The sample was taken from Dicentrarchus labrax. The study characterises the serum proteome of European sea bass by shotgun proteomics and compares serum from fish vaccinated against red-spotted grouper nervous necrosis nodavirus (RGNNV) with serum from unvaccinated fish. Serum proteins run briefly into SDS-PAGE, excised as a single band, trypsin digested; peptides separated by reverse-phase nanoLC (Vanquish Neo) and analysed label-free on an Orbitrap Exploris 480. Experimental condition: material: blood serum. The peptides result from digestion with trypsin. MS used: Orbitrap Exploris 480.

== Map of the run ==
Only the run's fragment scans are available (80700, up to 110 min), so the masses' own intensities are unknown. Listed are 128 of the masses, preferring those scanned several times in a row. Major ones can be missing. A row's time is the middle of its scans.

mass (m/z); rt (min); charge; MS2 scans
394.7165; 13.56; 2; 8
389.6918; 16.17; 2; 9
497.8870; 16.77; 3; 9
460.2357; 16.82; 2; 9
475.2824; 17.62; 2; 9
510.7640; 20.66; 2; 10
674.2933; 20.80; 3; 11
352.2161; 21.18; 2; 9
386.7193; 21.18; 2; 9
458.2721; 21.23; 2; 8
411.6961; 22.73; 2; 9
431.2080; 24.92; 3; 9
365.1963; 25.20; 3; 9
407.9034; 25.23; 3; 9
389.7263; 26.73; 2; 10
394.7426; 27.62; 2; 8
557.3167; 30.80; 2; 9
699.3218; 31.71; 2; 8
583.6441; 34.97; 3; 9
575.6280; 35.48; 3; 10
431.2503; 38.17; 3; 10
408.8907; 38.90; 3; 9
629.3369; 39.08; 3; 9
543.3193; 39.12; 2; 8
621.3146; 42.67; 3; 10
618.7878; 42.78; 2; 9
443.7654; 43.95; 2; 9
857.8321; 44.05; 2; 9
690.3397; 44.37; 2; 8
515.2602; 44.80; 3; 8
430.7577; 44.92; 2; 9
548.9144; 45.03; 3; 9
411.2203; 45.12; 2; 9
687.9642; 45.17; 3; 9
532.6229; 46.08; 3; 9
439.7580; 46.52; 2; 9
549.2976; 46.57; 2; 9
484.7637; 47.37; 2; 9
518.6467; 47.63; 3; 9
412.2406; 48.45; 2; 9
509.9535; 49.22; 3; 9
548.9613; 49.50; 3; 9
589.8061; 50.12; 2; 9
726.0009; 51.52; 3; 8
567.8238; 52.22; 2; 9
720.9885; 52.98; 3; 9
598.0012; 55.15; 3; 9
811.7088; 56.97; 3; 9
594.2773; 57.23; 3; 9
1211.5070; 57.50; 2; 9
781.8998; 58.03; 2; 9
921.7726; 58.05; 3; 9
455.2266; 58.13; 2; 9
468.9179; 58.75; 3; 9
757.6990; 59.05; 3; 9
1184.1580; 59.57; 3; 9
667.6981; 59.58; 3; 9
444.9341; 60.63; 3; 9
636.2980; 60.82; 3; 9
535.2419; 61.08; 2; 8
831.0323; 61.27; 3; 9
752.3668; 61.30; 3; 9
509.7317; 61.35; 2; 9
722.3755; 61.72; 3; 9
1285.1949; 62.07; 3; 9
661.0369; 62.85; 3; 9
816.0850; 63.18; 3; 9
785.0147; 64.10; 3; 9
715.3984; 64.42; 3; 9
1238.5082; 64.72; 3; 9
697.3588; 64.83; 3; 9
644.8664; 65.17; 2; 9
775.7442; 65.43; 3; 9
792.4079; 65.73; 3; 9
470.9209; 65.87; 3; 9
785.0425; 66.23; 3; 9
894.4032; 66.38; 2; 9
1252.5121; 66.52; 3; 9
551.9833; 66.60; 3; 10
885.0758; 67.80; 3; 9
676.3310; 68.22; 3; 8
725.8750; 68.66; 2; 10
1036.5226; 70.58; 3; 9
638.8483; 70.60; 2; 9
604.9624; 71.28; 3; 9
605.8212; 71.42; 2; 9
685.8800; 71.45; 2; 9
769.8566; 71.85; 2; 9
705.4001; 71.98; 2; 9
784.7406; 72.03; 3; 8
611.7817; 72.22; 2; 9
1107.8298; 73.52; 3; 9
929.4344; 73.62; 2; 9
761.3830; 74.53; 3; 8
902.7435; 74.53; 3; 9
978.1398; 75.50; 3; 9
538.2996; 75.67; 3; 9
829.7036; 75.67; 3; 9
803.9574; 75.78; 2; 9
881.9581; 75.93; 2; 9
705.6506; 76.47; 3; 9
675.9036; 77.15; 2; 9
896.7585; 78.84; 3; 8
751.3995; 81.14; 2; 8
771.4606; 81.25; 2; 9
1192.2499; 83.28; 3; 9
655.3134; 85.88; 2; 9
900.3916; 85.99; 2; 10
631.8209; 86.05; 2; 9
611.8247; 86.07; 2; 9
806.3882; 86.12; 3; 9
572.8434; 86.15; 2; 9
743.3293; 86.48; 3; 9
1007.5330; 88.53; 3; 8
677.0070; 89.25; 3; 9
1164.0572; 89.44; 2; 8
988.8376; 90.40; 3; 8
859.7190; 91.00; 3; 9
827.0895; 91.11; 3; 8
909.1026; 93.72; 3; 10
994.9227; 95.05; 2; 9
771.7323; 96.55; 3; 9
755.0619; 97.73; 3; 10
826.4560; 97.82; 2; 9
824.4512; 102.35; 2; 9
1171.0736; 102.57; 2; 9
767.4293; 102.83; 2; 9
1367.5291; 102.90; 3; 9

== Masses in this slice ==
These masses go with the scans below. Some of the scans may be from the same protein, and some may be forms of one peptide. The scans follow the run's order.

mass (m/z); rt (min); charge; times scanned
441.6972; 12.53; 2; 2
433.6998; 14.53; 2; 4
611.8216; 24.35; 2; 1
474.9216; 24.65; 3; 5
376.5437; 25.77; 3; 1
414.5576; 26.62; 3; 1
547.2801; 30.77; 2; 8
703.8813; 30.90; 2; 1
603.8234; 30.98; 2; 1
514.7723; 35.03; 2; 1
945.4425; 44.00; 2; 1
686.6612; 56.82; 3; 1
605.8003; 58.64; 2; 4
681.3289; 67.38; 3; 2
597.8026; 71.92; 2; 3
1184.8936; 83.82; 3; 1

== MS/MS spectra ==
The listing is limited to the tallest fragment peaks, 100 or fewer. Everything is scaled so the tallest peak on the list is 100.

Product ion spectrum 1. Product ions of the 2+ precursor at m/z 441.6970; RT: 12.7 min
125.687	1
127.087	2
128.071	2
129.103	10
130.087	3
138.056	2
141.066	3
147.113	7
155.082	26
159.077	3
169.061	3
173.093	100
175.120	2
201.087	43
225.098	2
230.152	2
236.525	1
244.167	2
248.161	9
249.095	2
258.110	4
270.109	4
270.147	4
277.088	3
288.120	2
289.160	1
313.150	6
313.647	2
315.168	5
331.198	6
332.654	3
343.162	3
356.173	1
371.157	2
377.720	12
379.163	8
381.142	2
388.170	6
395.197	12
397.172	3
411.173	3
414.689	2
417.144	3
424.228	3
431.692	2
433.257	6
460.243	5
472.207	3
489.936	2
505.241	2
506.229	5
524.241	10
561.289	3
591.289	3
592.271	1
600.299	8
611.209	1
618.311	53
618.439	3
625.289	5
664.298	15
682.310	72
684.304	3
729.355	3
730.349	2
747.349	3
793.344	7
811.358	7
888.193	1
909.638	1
Assigned peaks: a2 at 173.093, y6 at 682.310, y6-CH4SO at 618.311, b2 at 201.087, y6-H2O at 664.298, y3 at 395.197, y1-H2O at 129.103, y4 at 524.241, y2 at 248.161, y1 at 147.113, y7 at 811.358, y7-H2O at 793.344, y3-CH4SO at 331.198, y5 2+ at 313.150, y4-CH4SO at 460.243, y5 at 625.289, y4-H2O at 506.229, int EGT-H2O at 270.109, b3 at 258.110, int GT-H2O at 141.066, y7-H2O 2+ at 397.172, y5-CH4SO at 561.289, y1-NH3 at 130.087, int GT at 159.077, y6-H2O 2+ at 332.654, int EM[Oxidation] at 277.088, int EGT at 288.120, y2-H2O at 230.152
Match: AEGTEM[Oxidation]TK - confident
From: Alpha-2-macroglobulin (LOC127362165, A0A8P4G730)

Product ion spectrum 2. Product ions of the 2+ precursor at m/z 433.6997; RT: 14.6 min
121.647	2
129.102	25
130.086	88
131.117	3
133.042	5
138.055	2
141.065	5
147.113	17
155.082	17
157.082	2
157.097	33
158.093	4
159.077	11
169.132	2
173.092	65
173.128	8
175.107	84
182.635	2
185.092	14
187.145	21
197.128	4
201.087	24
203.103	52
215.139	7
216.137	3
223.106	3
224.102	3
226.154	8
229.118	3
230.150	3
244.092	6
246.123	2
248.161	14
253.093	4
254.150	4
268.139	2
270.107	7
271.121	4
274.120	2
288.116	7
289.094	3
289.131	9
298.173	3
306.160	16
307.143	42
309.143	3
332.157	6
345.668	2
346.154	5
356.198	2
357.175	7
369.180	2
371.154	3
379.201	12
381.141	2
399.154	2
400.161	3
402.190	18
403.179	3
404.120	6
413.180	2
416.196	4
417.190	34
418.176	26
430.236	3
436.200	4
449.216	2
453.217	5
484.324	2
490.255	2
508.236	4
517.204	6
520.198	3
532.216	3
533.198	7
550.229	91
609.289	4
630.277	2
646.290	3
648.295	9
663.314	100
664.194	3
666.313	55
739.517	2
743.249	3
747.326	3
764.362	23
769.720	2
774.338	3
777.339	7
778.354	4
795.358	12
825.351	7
Compared with scan 1, the neutral mass is about 15.99 Da lighter. The peaks in common include that scan's b2, y1 and y2. Shifted by that mass: that scan's y3 to 379.201, y5 to 609.289, y6 to 666.313, y7 to 795.358.
Assigned peaks: y1-NH3 at 130.086, a2 at 173.092, y6 at 666.313, y1-H2O at 129.102, b2 at 201.087, y1 at 147.113, y2 at 248.161, y3 at 379.201, y7 at 795.358, y7-H2O at 777.339, y5 at 609.289, y2-H2O at 230.150
Match: AEGTEMTK - confident
From: Alpha-2-macroglobulin (LOC127362165, A0A8P4G730)

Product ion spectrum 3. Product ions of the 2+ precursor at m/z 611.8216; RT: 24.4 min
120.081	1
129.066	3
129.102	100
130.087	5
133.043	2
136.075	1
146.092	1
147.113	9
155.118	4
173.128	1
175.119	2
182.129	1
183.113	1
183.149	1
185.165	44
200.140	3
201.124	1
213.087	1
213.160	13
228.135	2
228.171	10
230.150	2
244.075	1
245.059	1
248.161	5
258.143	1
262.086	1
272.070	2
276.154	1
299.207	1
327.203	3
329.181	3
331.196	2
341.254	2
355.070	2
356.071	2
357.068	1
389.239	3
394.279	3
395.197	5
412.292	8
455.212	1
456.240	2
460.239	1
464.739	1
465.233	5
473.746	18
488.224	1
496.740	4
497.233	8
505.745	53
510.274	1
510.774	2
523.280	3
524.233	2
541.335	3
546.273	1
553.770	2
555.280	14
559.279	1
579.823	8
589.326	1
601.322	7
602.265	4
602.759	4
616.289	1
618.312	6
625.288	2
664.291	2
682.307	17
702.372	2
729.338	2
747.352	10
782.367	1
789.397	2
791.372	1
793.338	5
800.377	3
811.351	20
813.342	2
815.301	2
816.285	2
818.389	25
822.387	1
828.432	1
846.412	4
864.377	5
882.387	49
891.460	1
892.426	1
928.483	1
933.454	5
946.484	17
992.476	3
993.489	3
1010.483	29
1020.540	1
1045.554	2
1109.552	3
Against scan 1, this peptide measures about 340.25 Da heavier. The peaks in common include that scan's y1, y2, y3, y4, y5, y6 and y7. Moved by the same mass: that scan's b2 to 541.335 (b5 here).
Assigned peaks: y1-H2O at 129.102, y9 2+ at 505.745, y8 at 882.387, a2 at 185.165, y9 at 1010.483, y8-CH4SO at 818.389, y7 at 811.351, y9-CH4SO 2+ at 473.746, y6 at 682.307, y9-CH4SO at 946.484, y10 2+ at 555.280, b2 at 213.160, y7-CH4SO at 747.352, int VK at 228.171, y1 at 147.113, b4 at 412.292, parent-CH4SO 2+ at 579.823, y9-NH3 2+ at 497.233, y6-CH4SO at 618.312, y3 at 395.197, y7-H2O at 793.338, y8-H2O at 864.377, y1-NH3 at 130.087, y2 at 248.161, y9-H2O 2+ at 496.740, y10-CH4SO 2+ at 523.280, b4-H2O at 394.279, y9-H2O at 992.476, int KAE at 329.181, b5 at 541.335, y10 at 1109.552, int KA at 200.140, b3 at 341.254, y4 at 524.233, y3-CH4SO at 331.196, y5 at 625.288, y2-H2O at 230.150, y10-CH4SO at 1045.554, y6-H2O at 664.291, y10-H2O 2+ at 546.273, y4-CH4SO at 460.239, int VKA at 299.207
Match: IVKAEGTEM[Oxidation]TK - confident
From: Alpha-2-macroglobulin (LOC127362165, A0A8P4G730)

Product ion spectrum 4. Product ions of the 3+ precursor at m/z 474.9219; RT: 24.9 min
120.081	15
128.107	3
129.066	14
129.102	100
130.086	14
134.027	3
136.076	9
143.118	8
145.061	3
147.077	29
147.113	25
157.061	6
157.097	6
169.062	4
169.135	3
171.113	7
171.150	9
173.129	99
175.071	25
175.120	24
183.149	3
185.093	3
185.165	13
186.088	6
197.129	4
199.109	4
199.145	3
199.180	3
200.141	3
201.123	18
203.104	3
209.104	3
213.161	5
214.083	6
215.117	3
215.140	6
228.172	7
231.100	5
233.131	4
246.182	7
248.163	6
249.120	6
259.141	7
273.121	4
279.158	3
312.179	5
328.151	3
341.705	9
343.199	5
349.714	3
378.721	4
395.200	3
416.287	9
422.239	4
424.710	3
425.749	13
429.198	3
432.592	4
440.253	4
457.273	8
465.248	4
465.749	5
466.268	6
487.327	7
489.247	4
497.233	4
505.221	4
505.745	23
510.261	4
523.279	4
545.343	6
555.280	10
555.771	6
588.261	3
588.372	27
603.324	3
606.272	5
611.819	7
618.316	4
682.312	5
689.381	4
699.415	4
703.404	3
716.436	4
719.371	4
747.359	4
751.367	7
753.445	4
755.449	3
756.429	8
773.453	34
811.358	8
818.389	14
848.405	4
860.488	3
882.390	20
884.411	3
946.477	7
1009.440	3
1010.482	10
Compared with scan 3, this peptide measures about 200.12 Da heavier. Recurring here: scan 3's y2, y3, y6, y7, y8, y9, y9 2+ and y10 2+.
Assigned peaks: y1-H2O at 129.102, a2 at 173.129, y1 at 147.113, y9 2+ at 505.745, y8 at 882.390, b2 at 201.123, y1-NH3 at 130.086, y8-CH4SO at 818.389, y9 at 1010.482, y10 2+ at 555.280, y7 at 811.358, y11 2+ at 611.819, y2 at 248.163, y6 at 682.312, y10-CH4SO 2+ at 523.279, y9-NH3 2+ at 497.233, y3 at 395.200
Match: SLIVKAEGTEM[Oxidation]TK - confident
From: Alpha-2-macroglobulin (LOC127362165, A0A8P4G730)

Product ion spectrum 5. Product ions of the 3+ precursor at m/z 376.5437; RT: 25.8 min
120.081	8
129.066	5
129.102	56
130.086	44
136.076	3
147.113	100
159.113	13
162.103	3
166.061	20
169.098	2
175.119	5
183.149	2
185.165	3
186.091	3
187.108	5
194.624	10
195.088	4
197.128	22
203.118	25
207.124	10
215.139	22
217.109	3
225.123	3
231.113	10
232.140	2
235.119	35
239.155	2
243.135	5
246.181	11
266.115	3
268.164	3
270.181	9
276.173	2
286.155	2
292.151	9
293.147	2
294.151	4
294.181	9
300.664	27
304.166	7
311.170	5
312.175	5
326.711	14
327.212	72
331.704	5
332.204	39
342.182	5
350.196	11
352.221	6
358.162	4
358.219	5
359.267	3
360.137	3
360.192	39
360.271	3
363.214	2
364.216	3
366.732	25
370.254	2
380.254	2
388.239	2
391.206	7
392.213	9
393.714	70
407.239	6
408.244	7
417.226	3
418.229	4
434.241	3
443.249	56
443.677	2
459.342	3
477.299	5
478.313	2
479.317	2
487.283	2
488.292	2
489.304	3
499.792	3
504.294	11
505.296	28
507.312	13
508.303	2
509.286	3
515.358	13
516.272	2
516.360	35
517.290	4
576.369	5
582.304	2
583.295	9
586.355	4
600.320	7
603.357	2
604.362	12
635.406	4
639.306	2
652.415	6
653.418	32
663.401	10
Assigned peaks: y7 2+ at 393.714, y8 2+ at 443.249, y5 2+ at 300.664, a2 at 215.139, y6 2+ at 350.196, y3 2+ at 194.624, y5-NH3 at 583.295, y5-NH3 2+ at 292.151, y5 at 600.320, y1 at 175.119, b2 at 243.135, y9 2+ at 499.792, y8-H2O 2+ at 434.241, b2-H2O at 225.123, y3 at 388.239, y5-H2O at 582.304, y2 at 232.140
Match: EIVSVPDRGR - confident
From: Alpha-2-macroglobulin (LOC127362165, A0A8P4G730)

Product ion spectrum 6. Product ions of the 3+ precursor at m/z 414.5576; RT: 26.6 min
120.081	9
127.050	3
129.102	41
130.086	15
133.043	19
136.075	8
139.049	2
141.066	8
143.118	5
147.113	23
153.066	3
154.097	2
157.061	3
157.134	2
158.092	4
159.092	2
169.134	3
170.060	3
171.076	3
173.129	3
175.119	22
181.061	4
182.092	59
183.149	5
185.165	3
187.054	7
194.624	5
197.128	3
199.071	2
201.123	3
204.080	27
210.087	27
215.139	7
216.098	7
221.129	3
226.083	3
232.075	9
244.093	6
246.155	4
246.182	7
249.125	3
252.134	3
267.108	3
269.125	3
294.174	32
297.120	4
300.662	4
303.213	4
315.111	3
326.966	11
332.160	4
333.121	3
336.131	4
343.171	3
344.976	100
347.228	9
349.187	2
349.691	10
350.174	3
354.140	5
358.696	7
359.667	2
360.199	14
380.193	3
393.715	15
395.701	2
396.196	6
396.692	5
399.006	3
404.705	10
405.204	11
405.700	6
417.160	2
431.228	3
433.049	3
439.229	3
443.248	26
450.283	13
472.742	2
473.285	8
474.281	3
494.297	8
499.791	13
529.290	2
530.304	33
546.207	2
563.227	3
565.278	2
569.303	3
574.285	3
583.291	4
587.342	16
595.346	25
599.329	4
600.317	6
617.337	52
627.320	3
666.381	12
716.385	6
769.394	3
Against scan 5, this peptide measures about 114.04 Da heavier. The peaks in common include scan 5's y1, y3 2+, y5, y5 2+, y7 2+, y8 2+ and y9 2+.
Assigned peaks: y8 2+ at 443.248, y1 at 175.119, y7 2+ at 393.715, y9 2+ at 499.791, a2 at 216.098, y5 at 600.317, b2 at 244.093, y3 2+ at 194.624, y5 2+ at 300.662, y1-NH3 at 158.092, y5-NH3 at 583.291, b2-H2O at 226.083, y7-NH3 at 769.394
Match: NEIVSVPDRGR - probable
From: Alpha-2-macroglobulin (LOC127362165, A0A8P4G730)

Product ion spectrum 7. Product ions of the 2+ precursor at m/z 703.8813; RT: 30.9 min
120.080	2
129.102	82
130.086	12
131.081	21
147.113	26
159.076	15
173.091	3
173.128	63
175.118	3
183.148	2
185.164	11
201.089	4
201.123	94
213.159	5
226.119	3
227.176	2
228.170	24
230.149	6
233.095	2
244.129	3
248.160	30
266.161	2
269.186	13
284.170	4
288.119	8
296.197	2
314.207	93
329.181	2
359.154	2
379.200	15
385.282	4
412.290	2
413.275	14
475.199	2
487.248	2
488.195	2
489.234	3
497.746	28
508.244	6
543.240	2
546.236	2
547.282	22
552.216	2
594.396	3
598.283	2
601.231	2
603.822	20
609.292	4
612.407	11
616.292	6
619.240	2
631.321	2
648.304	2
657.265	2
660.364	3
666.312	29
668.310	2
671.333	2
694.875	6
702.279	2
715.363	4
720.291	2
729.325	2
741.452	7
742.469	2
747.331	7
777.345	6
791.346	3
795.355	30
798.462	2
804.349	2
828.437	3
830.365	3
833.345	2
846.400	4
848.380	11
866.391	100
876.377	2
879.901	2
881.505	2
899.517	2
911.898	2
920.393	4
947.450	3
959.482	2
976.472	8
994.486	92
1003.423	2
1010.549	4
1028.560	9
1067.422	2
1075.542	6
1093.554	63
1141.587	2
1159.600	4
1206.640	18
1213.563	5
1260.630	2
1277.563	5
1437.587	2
Compared with scan 4, the neutral mass is about 16.00 Da lighter. The peaks in common include scan 4's b2, y1 and y2. Shifted by that mass: that scan's y3 to 379.200, y6 to 666.312, y7 to 795.355, y8 to 866.391, y9 to 994.486.
Assigned peaks: y8 at 866.391, b2 at 201.123, b3 at 314.207, y9 at 994.486, y1-H2O at 129.102, a2 at 173.128, y10 at 1093.554, y7 at 795.355, y2 at 248.160, y6 at 666.312, y9 2+ at 497.746, y1 at 147.113, int VK at 228.170, y10 2+ at 547.282, y11 2+ at 603.822, y11 at 1206.640, y3 at 379.200, b4 at 413.275, y1-NH3 at 130.086, y8-H2O at 848.380, b6 at 612.407, int IV-CO at 185.164, b10 at 1028.560, y9-H2O at 976.472, b7 at 741.452, y2-H2O at 230.149, parent-H2O 2+ at 694.875, y4 at 508.244, y7-H2O at 777.345, y10-H2O at 1075.542, int IV at 213.159, y5 at 609.292, a4 at 385.282, b11 at 1159.600, b10-H2O at 1010.549, b6-H2O at 594.396, y9-NH3 2+ at 489.234, y12 2+ at 660.364, y6-H2O at 648.304, b9 at 899.517, b11-H2O at 1141.587, int LI at 227.176, int KAE at 329.181, int MT at 233.095, b3-H2O at 296.197, int IVKA at 412.290, b9-H2O at 881.505
Match: SLIVKAEGTEMTK - confident
From: Alpha-2-macroglobulin (LOC127362165, A0A8P4G730)
Likely also present: SAEAADKC[Carbamidomethyl]PLM[Oxidation]EC[Carbamidomethyl]EFAHK, charge 3, m/z 703.97; its peaks: b2 at 159.076, y2 at 284.170, b3 at 288.119, b4 at 359.154, y5 at 631.321, y6 at 791.346, b8 at 833.345, y7 at 920.393, y8 at 1067.422, y10 at 1277.563, y11 at 1437.587

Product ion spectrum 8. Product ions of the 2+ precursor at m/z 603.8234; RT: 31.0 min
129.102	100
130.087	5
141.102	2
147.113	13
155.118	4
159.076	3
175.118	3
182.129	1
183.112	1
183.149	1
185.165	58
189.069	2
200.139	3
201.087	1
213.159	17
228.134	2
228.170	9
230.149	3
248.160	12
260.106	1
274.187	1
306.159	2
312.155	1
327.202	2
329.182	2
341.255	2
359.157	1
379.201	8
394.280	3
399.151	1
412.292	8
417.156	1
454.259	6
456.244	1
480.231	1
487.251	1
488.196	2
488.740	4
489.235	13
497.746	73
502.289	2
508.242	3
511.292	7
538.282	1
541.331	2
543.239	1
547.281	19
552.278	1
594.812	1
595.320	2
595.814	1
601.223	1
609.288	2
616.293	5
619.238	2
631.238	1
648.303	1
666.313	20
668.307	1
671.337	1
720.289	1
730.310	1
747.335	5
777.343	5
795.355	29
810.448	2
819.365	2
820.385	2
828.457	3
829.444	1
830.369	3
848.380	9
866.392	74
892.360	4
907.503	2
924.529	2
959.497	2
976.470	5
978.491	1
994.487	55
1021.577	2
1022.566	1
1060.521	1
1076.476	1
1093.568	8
Relative to scan 3, the neutral mass is about 16.00 Da lighter. Recurring here: scan 3's b2, b3, b4, b5, y1 and y2. Shifted by that mass: scan 3's y3 to 379.201, y4 to 508.242, y5 to 609.288, y6 to 666.313, y7 to 795.355.
Assigned peaks: y1-H2O at 129.102, y8 at 866.392, y9 2+ at 497.746, a2 at 185.165, y9 at 994.487, y7 at 795.355, y6 at 666.313, y10 2+ at 547.281, b2 at 213.159, y9-NH3 2+ at 489.235, y1 at 147.113, y2 at 248.160, int VK at 228.170, y8-H2O at 848.380, b4 at 412.292, y3 at 379.201, y1-NH3 at 130.087, y7-H2O at 777.343, y9-H2O at 976.470, y9-H2O 2+ at 488.740, b4-H2O at 394.280, y4 at 508.242, y2-H2O at 230.149, int GT at 159.076, int KA at 200.139, b3 at 341.255, int KAE at 329.182, y5 at 609.288, b5 at 541.331, parent-H2O 2+ iso1 at 595.320, y6-H2O at 648.303, parent-H2O 2+ at 594.812, int AE at 201.087, int AEGT at 359.157
Match: IVKAEGTEMTK - confident
From: Alpha-2-macroglobulin (LOC127362165, A0A8P4G730)

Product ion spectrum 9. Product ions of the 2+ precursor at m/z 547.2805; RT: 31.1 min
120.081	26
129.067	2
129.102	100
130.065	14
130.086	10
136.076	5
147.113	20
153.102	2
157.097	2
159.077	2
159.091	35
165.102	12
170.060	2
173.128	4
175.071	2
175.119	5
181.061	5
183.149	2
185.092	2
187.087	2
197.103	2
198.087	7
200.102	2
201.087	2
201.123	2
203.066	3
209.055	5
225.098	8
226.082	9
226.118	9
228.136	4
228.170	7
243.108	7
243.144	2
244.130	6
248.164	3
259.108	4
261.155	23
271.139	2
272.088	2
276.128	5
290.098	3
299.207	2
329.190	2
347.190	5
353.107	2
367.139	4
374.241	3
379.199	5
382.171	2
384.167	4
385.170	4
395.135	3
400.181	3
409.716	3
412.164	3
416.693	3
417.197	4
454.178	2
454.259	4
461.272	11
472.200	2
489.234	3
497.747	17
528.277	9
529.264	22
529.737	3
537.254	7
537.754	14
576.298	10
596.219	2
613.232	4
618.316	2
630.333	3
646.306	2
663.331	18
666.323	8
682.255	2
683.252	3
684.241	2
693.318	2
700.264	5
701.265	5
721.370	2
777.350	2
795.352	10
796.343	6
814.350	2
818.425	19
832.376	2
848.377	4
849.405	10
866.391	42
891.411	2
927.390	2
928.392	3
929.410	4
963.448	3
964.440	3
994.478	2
Against scan 8, this peptide measures about 113.09 Da lighter. The peaks in common include scan 8's y1, y2, y3, y6, y7, y8, y9 and y9 2+. Shifted by that mass: scan 8's b3 to 228.170 (b2 here), b4 to 299.207 (b3 here).
Assigned peaks: y1-H2O at 129.102, y8 at 866.391, y1 at 147.113, y9 2+ at 497.747, y1-NH3 at 130.086, y7 at 795.352, y6 at 666.323, b2 at 228.170, y3 at 379.199, y8-H2O at 848.377, y2 at 248.164, y9-NH3 2+ at 489.234, y9 at 994.478, y7-H2O at 777.350, b3 at 299.207, b5 2+ at 243.144
Match: VKAEGTEMTK - confident
From: Alpha-2-macroglobulin (LOC127362165, A0A8P4G730)

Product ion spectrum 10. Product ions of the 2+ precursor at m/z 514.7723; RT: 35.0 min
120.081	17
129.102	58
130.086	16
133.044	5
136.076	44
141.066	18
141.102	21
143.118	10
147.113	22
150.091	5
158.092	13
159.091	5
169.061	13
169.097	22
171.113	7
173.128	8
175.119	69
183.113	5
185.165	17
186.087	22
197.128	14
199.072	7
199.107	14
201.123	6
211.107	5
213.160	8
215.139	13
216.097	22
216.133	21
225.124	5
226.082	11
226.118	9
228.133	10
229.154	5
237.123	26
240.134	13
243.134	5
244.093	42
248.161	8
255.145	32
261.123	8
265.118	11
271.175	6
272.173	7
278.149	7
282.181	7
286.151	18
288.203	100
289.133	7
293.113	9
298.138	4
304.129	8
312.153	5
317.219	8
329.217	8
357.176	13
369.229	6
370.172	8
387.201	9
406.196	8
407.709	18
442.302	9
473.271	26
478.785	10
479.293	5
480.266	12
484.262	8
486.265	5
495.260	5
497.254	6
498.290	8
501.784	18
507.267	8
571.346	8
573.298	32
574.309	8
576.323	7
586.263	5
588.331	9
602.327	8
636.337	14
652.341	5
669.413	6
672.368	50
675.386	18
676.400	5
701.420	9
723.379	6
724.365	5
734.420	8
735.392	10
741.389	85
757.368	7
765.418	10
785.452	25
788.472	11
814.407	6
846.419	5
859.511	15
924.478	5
Relative to scan 6, the neutral mass is about 213.12 Da lighter. The peaks in common include that scan's b2 and y1. Moved by the same mass: scan 6's y5 to 387.201 (y3 here).
Assigned peaks: y1 at 175.119, y6 at 672.368, b2 at 244.093, y5 at 573.298, y7 at 785.452, a2 at 216.097, b3 at 357.176, y1-NH3 at 158.092, b2-H2O at 226.082, y3 at 387.201, y3-NH3 at 370.172, y5-H2O 2+ at 278.149, y4 at 486.265, int VPD at 312.153
Match: NEIVSVPDR - confident
From: Alpha-2-macroglobulin (LOC127362165, A0A8P4G730)

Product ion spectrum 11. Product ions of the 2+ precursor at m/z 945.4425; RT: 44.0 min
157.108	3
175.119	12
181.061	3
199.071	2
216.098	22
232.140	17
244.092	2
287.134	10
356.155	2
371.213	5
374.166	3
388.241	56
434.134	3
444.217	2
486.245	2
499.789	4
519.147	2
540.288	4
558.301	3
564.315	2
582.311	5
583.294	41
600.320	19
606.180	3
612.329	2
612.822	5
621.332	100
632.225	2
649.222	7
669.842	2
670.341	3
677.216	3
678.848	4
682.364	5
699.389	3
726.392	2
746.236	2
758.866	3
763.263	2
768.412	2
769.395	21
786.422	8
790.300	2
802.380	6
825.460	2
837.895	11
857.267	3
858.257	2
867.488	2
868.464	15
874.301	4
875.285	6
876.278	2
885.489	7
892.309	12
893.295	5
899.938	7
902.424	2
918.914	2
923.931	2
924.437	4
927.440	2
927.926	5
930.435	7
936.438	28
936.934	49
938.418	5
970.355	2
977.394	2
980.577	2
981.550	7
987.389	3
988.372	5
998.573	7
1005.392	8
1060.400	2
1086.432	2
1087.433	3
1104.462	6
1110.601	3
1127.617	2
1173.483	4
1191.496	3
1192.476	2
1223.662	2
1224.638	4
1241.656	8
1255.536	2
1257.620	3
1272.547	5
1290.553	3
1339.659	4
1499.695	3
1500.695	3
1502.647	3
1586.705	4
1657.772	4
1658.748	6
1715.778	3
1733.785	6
Relative to scan 6, this peptide measures about 648.22 Da heavier. The peaks in common include that scan's y1, y5 and y9 2+. Shifted by that mass: scan 6's b2 to 892.309 (b8 here).
Assigned peaks: y11 2+ at 621.332, y3 at 388.241, parent-NH3 2+ at 936.934, y5-NH3 at 583.294, parent-H2O 2+ at 936.438, b2 at 216.098, y7-NH3 at 769.395, y5 at 600.320, y2 at 232.140, y8-NH3 at 868.464, y1 at 175.119, b8 at 892.309, y15 2+ at 837.895, b3 at 287.134, y11 at 1241.656, y7 at 786.422, b9 at 1005.392, y9 at 998.573, y9-NH3 at 981.550, b6 at 649.222, y8 at 885.489, y14 2+ at 802.380, b8-NH3 at 875.285, b10 at 1104.462, b15 at 1658.748, y5-H2O at 582.311, y6-NH3 at 682.364, y3-NH3 at 371.213, b12-H2O at 1272.547, b9-NH3 at 988.372, y11-NH3 2+ at 612.822, b8-H2O at 874.301, y11-NH3 at 1224.638, y12 2+ at 678.848, y9 2+ at 499.789, b11-H2O at 1173.483, y12-NH3 at 1339.659, b10-NH3 at 1087.433, y6 at 699.389, y13-NH3 iso1 at 1500.695, b9-H2O at 987.389, y1-H2O at 157.108, b12 at 1290.553, y13 2+ at 758.866, b4 at 374.166, b16 at 1715.778, y13-NH3 at 1499.695, b14 at 1502.647, int ASC[Carbamidomethyl]D at 434.134, y12-H2O 2+ iso1 at 670.341, b11 at 1191.496, y7-H2O at 768.412, y12-H2O 2+ at 669.842, b7 at 763.263, b7-NH3 at 746.236, y10 at 1127.617, b4-H2O at 356.155, a9 at 977.394, int C[Carbamidomethyl]DNE at 519.147, b2-NH3 at 199.071, y4-NH3 at 486.245, int NE at 244.092, y11-H2O 2+ at 612.329, y10 2+ at 564.315
Match: SQASC[Carbamidomethyl]DNEIVSVPDRGR - confident
From: Alpha-2-macroglobulin (LOC127362165, A0A8P4G730)

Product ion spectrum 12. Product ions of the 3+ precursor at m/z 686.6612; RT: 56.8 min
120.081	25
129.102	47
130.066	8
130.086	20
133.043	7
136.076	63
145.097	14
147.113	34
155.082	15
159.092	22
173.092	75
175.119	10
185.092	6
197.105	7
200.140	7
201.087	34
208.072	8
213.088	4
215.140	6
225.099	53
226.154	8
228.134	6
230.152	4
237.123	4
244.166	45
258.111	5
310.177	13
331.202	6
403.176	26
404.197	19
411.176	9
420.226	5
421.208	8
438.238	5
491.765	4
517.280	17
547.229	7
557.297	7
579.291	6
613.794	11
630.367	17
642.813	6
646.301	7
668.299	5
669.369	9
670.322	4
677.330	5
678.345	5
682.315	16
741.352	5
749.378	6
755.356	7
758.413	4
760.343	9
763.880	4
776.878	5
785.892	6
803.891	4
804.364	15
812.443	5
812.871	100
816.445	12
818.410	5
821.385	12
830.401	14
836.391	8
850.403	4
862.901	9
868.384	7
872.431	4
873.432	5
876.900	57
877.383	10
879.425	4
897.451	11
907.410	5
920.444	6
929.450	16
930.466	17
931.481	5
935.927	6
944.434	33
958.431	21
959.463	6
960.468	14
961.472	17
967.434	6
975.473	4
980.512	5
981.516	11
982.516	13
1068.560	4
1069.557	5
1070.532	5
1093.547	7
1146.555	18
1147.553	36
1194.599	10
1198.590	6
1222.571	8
Relative to scan 1, this peptide measures about 1175.58 Da heavier. Recurring here: scan 1's b2, b3 and y1.
Assigned peaks: a2 at 173.092, immonium Y at 136.076, y1-H2O at 129.102, y2 at 244.166, b2 at 201.087, y1 at 147.113, immonium W at 159.092, y1-NH3 at 130.086, y3 at 404.197, y4 at 517.280, y5 at 630.367, y15 2+ at 929.450, y6 at 816.445, y15-CH4SO 2+ at 897.451, y9 at 1194.599, y2-H2O at 226.154, y8 at 1093.547, immonium C(cam) at 133.043, y15-H2O 2+ at 920.444, y12 2+ at 785.892, b3 at 258.111
Match: AEGTEM[Oxidation]TKTYNWLLC[Carbamidomethyl]PK - confident
From: Alpha-2-macroglobulin (LOC127362165, A0A8P4G730)

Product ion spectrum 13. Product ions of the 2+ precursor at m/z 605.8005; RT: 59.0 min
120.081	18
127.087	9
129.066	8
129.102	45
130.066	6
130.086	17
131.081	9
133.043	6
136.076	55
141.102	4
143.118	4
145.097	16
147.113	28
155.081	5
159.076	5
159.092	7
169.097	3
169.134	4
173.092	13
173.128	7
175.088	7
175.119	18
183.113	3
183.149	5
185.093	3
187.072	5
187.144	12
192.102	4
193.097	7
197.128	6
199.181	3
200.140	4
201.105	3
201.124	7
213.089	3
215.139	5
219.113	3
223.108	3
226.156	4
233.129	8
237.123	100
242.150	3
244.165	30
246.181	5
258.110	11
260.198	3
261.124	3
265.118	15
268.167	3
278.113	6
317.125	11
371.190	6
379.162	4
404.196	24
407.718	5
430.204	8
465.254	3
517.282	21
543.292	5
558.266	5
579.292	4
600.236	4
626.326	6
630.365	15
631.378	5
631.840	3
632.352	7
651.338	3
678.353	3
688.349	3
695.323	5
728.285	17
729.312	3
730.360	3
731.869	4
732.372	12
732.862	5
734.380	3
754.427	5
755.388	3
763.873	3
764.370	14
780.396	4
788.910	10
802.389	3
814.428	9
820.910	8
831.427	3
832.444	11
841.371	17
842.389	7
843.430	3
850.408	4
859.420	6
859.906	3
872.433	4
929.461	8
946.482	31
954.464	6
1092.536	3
Against scan 12, this peptide measures about 847.38 Da lighter. The peaks in common include scan 12's y1, y2, y3, y4 and y5.
Assigned peaks: a2 at 237.123, immonium Y at 136.076, y1-H2O at 129.102, y7 at 946.482, y2 at 244.165, y1 at 147.113, y3 at 404.196, y4 at 517.282, y1-NH3 at 130.086, y5 at 630.365, b2 at 265.118, y6 at 832.444, y7-NH3 at 929.461, immonium W at 159.092, immonium C(cam) at 133.043, int NW[Oxidation]LL at 543.292, y2-H2O at 226.156, b3 at 379.162
Match: TYNW[Oxidation]LLC[Carbamidomethyl]PK - probable
From: Alpha-2-macroglobulin (LOC127362165, A0A8P4G730)

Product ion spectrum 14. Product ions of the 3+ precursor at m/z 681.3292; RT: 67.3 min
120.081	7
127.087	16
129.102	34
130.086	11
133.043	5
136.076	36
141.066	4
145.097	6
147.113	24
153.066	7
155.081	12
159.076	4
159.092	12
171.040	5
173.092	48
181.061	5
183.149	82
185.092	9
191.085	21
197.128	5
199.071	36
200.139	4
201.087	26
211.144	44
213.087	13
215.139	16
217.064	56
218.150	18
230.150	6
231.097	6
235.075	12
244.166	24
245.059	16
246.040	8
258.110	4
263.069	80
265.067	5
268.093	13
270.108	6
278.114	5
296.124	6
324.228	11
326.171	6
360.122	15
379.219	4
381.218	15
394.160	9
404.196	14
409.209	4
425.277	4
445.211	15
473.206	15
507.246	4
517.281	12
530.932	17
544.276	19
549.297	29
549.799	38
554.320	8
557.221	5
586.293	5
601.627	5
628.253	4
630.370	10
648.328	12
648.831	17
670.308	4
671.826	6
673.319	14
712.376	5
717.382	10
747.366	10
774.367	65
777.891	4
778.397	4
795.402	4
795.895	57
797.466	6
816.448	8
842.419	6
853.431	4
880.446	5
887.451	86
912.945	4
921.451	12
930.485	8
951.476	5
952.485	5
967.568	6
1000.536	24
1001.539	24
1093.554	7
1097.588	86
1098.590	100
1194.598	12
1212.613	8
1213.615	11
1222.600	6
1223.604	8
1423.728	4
Relative to scan 12, the neutral mass is about 16.00 Da lighter. Shared peaks include that scan's y1, y2, y3, y4, y5, y6, y8 and y9. Moved by the same mass, divided by the ion's charge: scan 12's y12 2+ to 777.891, y15 2+ to 921.451.
Assigned peaks: a2 at 173.092, immonium Y at 136.076, y1-H2O at 129.102, b2 at 201.087, y2 at 244.166, y1 at 147.113, y3 at 404.196, y9 at 1194.598, immonium W at 159.092, y15 2+ at 921.451, y4 at 517.281, y1-NH3 at 130.086, y5 at 630.370, y6 at 816.448, y7 at 930.485, y8 at 1093.554, y13 2+ at 842.419, y11 2+ at 712.376, immonium C(cam) at 133.043, y12 2+ iso1 at 778.397, y11 at 1423.728, y15-NH3 2+ at 912.945, y12 2+ at 777.891, b3 at 258.110
Match: AEGTEMTKTYNWLLC[Carbamidomethyl]PK - confident
From: Alpha-2-macroglobulin (LOC127362165, A0A8P4G730)

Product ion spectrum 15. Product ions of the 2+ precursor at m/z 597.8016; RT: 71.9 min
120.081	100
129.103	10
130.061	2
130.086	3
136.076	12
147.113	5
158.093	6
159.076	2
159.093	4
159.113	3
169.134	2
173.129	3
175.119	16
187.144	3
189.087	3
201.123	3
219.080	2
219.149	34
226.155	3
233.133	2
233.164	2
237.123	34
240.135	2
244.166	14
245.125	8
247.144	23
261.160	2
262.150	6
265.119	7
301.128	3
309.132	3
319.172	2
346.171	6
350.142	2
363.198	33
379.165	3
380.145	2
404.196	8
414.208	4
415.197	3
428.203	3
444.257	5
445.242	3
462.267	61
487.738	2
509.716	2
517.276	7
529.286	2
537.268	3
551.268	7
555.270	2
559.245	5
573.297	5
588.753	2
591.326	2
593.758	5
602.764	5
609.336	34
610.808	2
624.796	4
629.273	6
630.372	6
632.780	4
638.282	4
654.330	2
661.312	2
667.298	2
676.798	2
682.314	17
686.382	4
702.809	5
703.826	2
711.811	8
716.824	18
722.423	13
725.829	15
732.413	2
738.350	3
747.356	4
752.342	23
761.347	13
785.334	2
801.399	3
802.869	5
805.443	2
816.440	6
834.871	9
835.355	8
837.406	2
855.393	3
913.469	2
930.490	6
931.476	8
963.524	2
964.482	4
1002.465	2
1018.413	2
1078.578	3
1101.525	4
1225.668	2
Compared with scan 13, this peptide measures about 16.00 Da lighter. Recurring here: scan 13's b2, b3, y1, y2, y3, y4 and y5. Moved by the same mass: scan 13's y6 to 816.440, y7 to 930.490.
Assigned peaks: a2 at 237.123, y2 at 244.166, immonium Y at 136.076, y1-H2O at 129.103, y3 at 404.196, b2 at 265.119, y4 at 517.276, y5 at 630.372, y6 at 816.440, y7 at 930.490, y1 at 147.113, immonium W at 159.093, y1-NH3 at 130.086, b3 at 379.165, y2-H2O at 226.155, y7-NH3 at 913.469
Match: TYNWLLC[Carbamidomethyl]PK - confident
From: Alpha-2-macroglobulin (LOC127362165, A0A8P4G730)

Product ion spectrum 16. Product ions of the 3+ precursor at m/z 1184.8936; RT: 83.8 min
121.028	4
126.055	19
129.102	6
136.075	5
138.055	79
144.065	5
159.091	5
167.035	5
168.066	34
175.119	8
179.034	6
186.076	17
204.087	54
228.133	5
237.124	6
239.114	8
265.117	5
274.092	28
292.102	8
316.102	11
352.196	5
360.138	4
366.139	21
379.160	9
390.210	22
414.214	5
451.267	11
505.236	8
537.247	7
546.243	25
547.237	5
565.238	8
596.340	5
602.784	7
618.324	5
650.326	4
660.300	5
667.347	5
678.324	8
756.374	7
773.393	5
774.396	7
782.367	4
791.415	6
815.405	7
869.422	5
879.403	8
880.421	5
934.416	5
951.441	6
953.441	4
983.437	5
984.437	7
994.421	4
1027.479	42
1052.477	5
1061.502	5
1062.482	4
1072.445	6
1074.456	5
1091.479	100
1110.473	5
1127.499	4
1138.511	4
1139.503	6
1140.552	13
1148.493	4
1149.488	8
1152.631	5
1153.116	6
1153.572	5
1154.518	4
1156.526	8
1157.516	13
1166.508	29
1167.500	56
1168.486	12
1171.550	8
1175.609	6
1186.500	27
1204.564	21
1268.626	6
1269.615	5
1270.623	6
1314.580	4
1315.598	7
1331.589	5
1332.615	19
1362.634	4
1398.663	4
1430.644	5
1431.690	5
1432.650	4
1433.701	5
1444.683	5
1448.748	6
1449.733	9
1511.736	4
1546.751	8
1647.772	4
Assigned peaks: y10 at 1091.479, y10-CH4SO at 1027.479, y10 2+ at 546.243, y4 at 390.210, y11 at 1204.564, y12 at 1332.615, b3 at 379.160, b4 at 565.238, y1 at 175.119, y5 at 505.236, b13 at 1546.751, y8 at 879.403, b5 at 678.324, b14-H2O 2+ at 815.405, y12-NH3 at 1315.598, y11 2+ at 602.784, b6-NH3 at 774.396, y10-H2O 2+ at 537.247, b6 at 791.415, y12-CH4SO at 1268.626, a2 at 237.124, b7 at 951.441, y13 at 1431.690, y6 at 618.324, y10-NH3 at 1074.456, b12 at 1433.701, int NWL at 414.214, b18 2+ at 1061.502, int PKGEAL at 596.340, b7-NH3 at 934.416, immonium W at 159.091, b15-NH3 2+ at 880.421, b4-H2O at 547.237, b18-H2O 2+ at 1052.477, b6-H2O at 773.393, b2 at 265.117, immonium Y at 136.075, y15 at 1647.772, a5 at 650.326, y9 at 994.421, b16 2+ at 953.441, b11 at 1362.634, int TEE at 360.138
Match: TYNWLLC[Carbamidomethyl]PKGEALTEETDVQLPDNM[Oxidation]IDGSAR - confident
From: Alpha-2-macroglobulin (LOC127362165, A0A8P4G730)

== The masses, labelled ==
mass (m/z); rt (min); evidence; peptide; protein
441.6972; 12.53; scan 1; AEGTEM[Oxidation]TK; Alpha-2-macroglobulin (A0A8P4G730)
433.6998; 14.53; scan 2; AEGTEMTK; Alpha-2-macroglobulin (A0A8P4G730)
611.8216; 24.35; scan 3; IVKAEGTEM[Oxidation]TK; Alpha-2-macroglobulin (A0A8P4G730)
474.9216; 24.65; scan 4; SLIVKAEGTEM[Oxidation]TK; Alpha-2-macroglobulin (A0A8P4G730)
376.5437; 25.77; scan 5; EIVSVPDRGR; Alpha-2-macroglobulin (A0A8P4G730)
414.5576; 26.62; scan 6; NEIVSVPDRGR; Alpha-2-macroglobulin (A0A8P4G730)
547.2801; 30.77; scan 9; VKAEGTEMTK; Alpha-2-macroglobulin (A0A8P4G730)
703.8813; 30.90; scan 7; SLIVKAEGTEMTK; Alpha-2-macroglobulin (A0A8P4G730)
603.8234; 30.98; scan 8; IVKAEGTEMTK; Alpha-2-macroglobulin (A0A8P4G730)
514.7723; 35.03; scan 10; NEIVSVPDR; Alpha-2-macroglobulin (A0A8P4G730)
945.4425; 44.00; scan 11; SQASC[Carbamidomethyl]DNEIVSVPDRGR; Alpha-2-macroglobulin (A0A8P4G730)
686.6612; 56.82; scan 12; AEGTEM[Oxidation]TKTYNWLLC[Carbamidomethyl]PK; Alpha-2-macroglobulin (A0A8P4G730)
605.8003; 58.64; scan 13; TYNW[Oxidation]LLC[Carbamidomethyl]PK; Alpha-2-macroglobulin (A0A8P4G730)
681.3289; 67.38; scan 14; AEGTEMTKTYNWLLC[Carbamidomethyl]PK; Alpha-2-macroglobulin (A0A8P4G730)
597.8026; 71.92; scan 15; TYNWLLC[Carbamidomethyl]PK; Alpha-2-macroglobulin (A0A8P4G730)
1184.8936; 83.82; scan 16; TYNWLLC[Carbamidomethyl]PKGEALTEETDVQLPDNM[Oxidation]IDGSAR; Alpha-2-macroglobulin (A0A8P4G730)

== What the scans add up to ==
- Scans 1, 2, 3, 4, 5, 6, 7, 8, 9, 10, 11, 12, 13, 14, 15 and 16: 11 peptides of Alpha-2-macroglobulin (LOC127362165, A0A8P4G730). These scans cover residues 893-909 and 916-959 of its 1460 residues.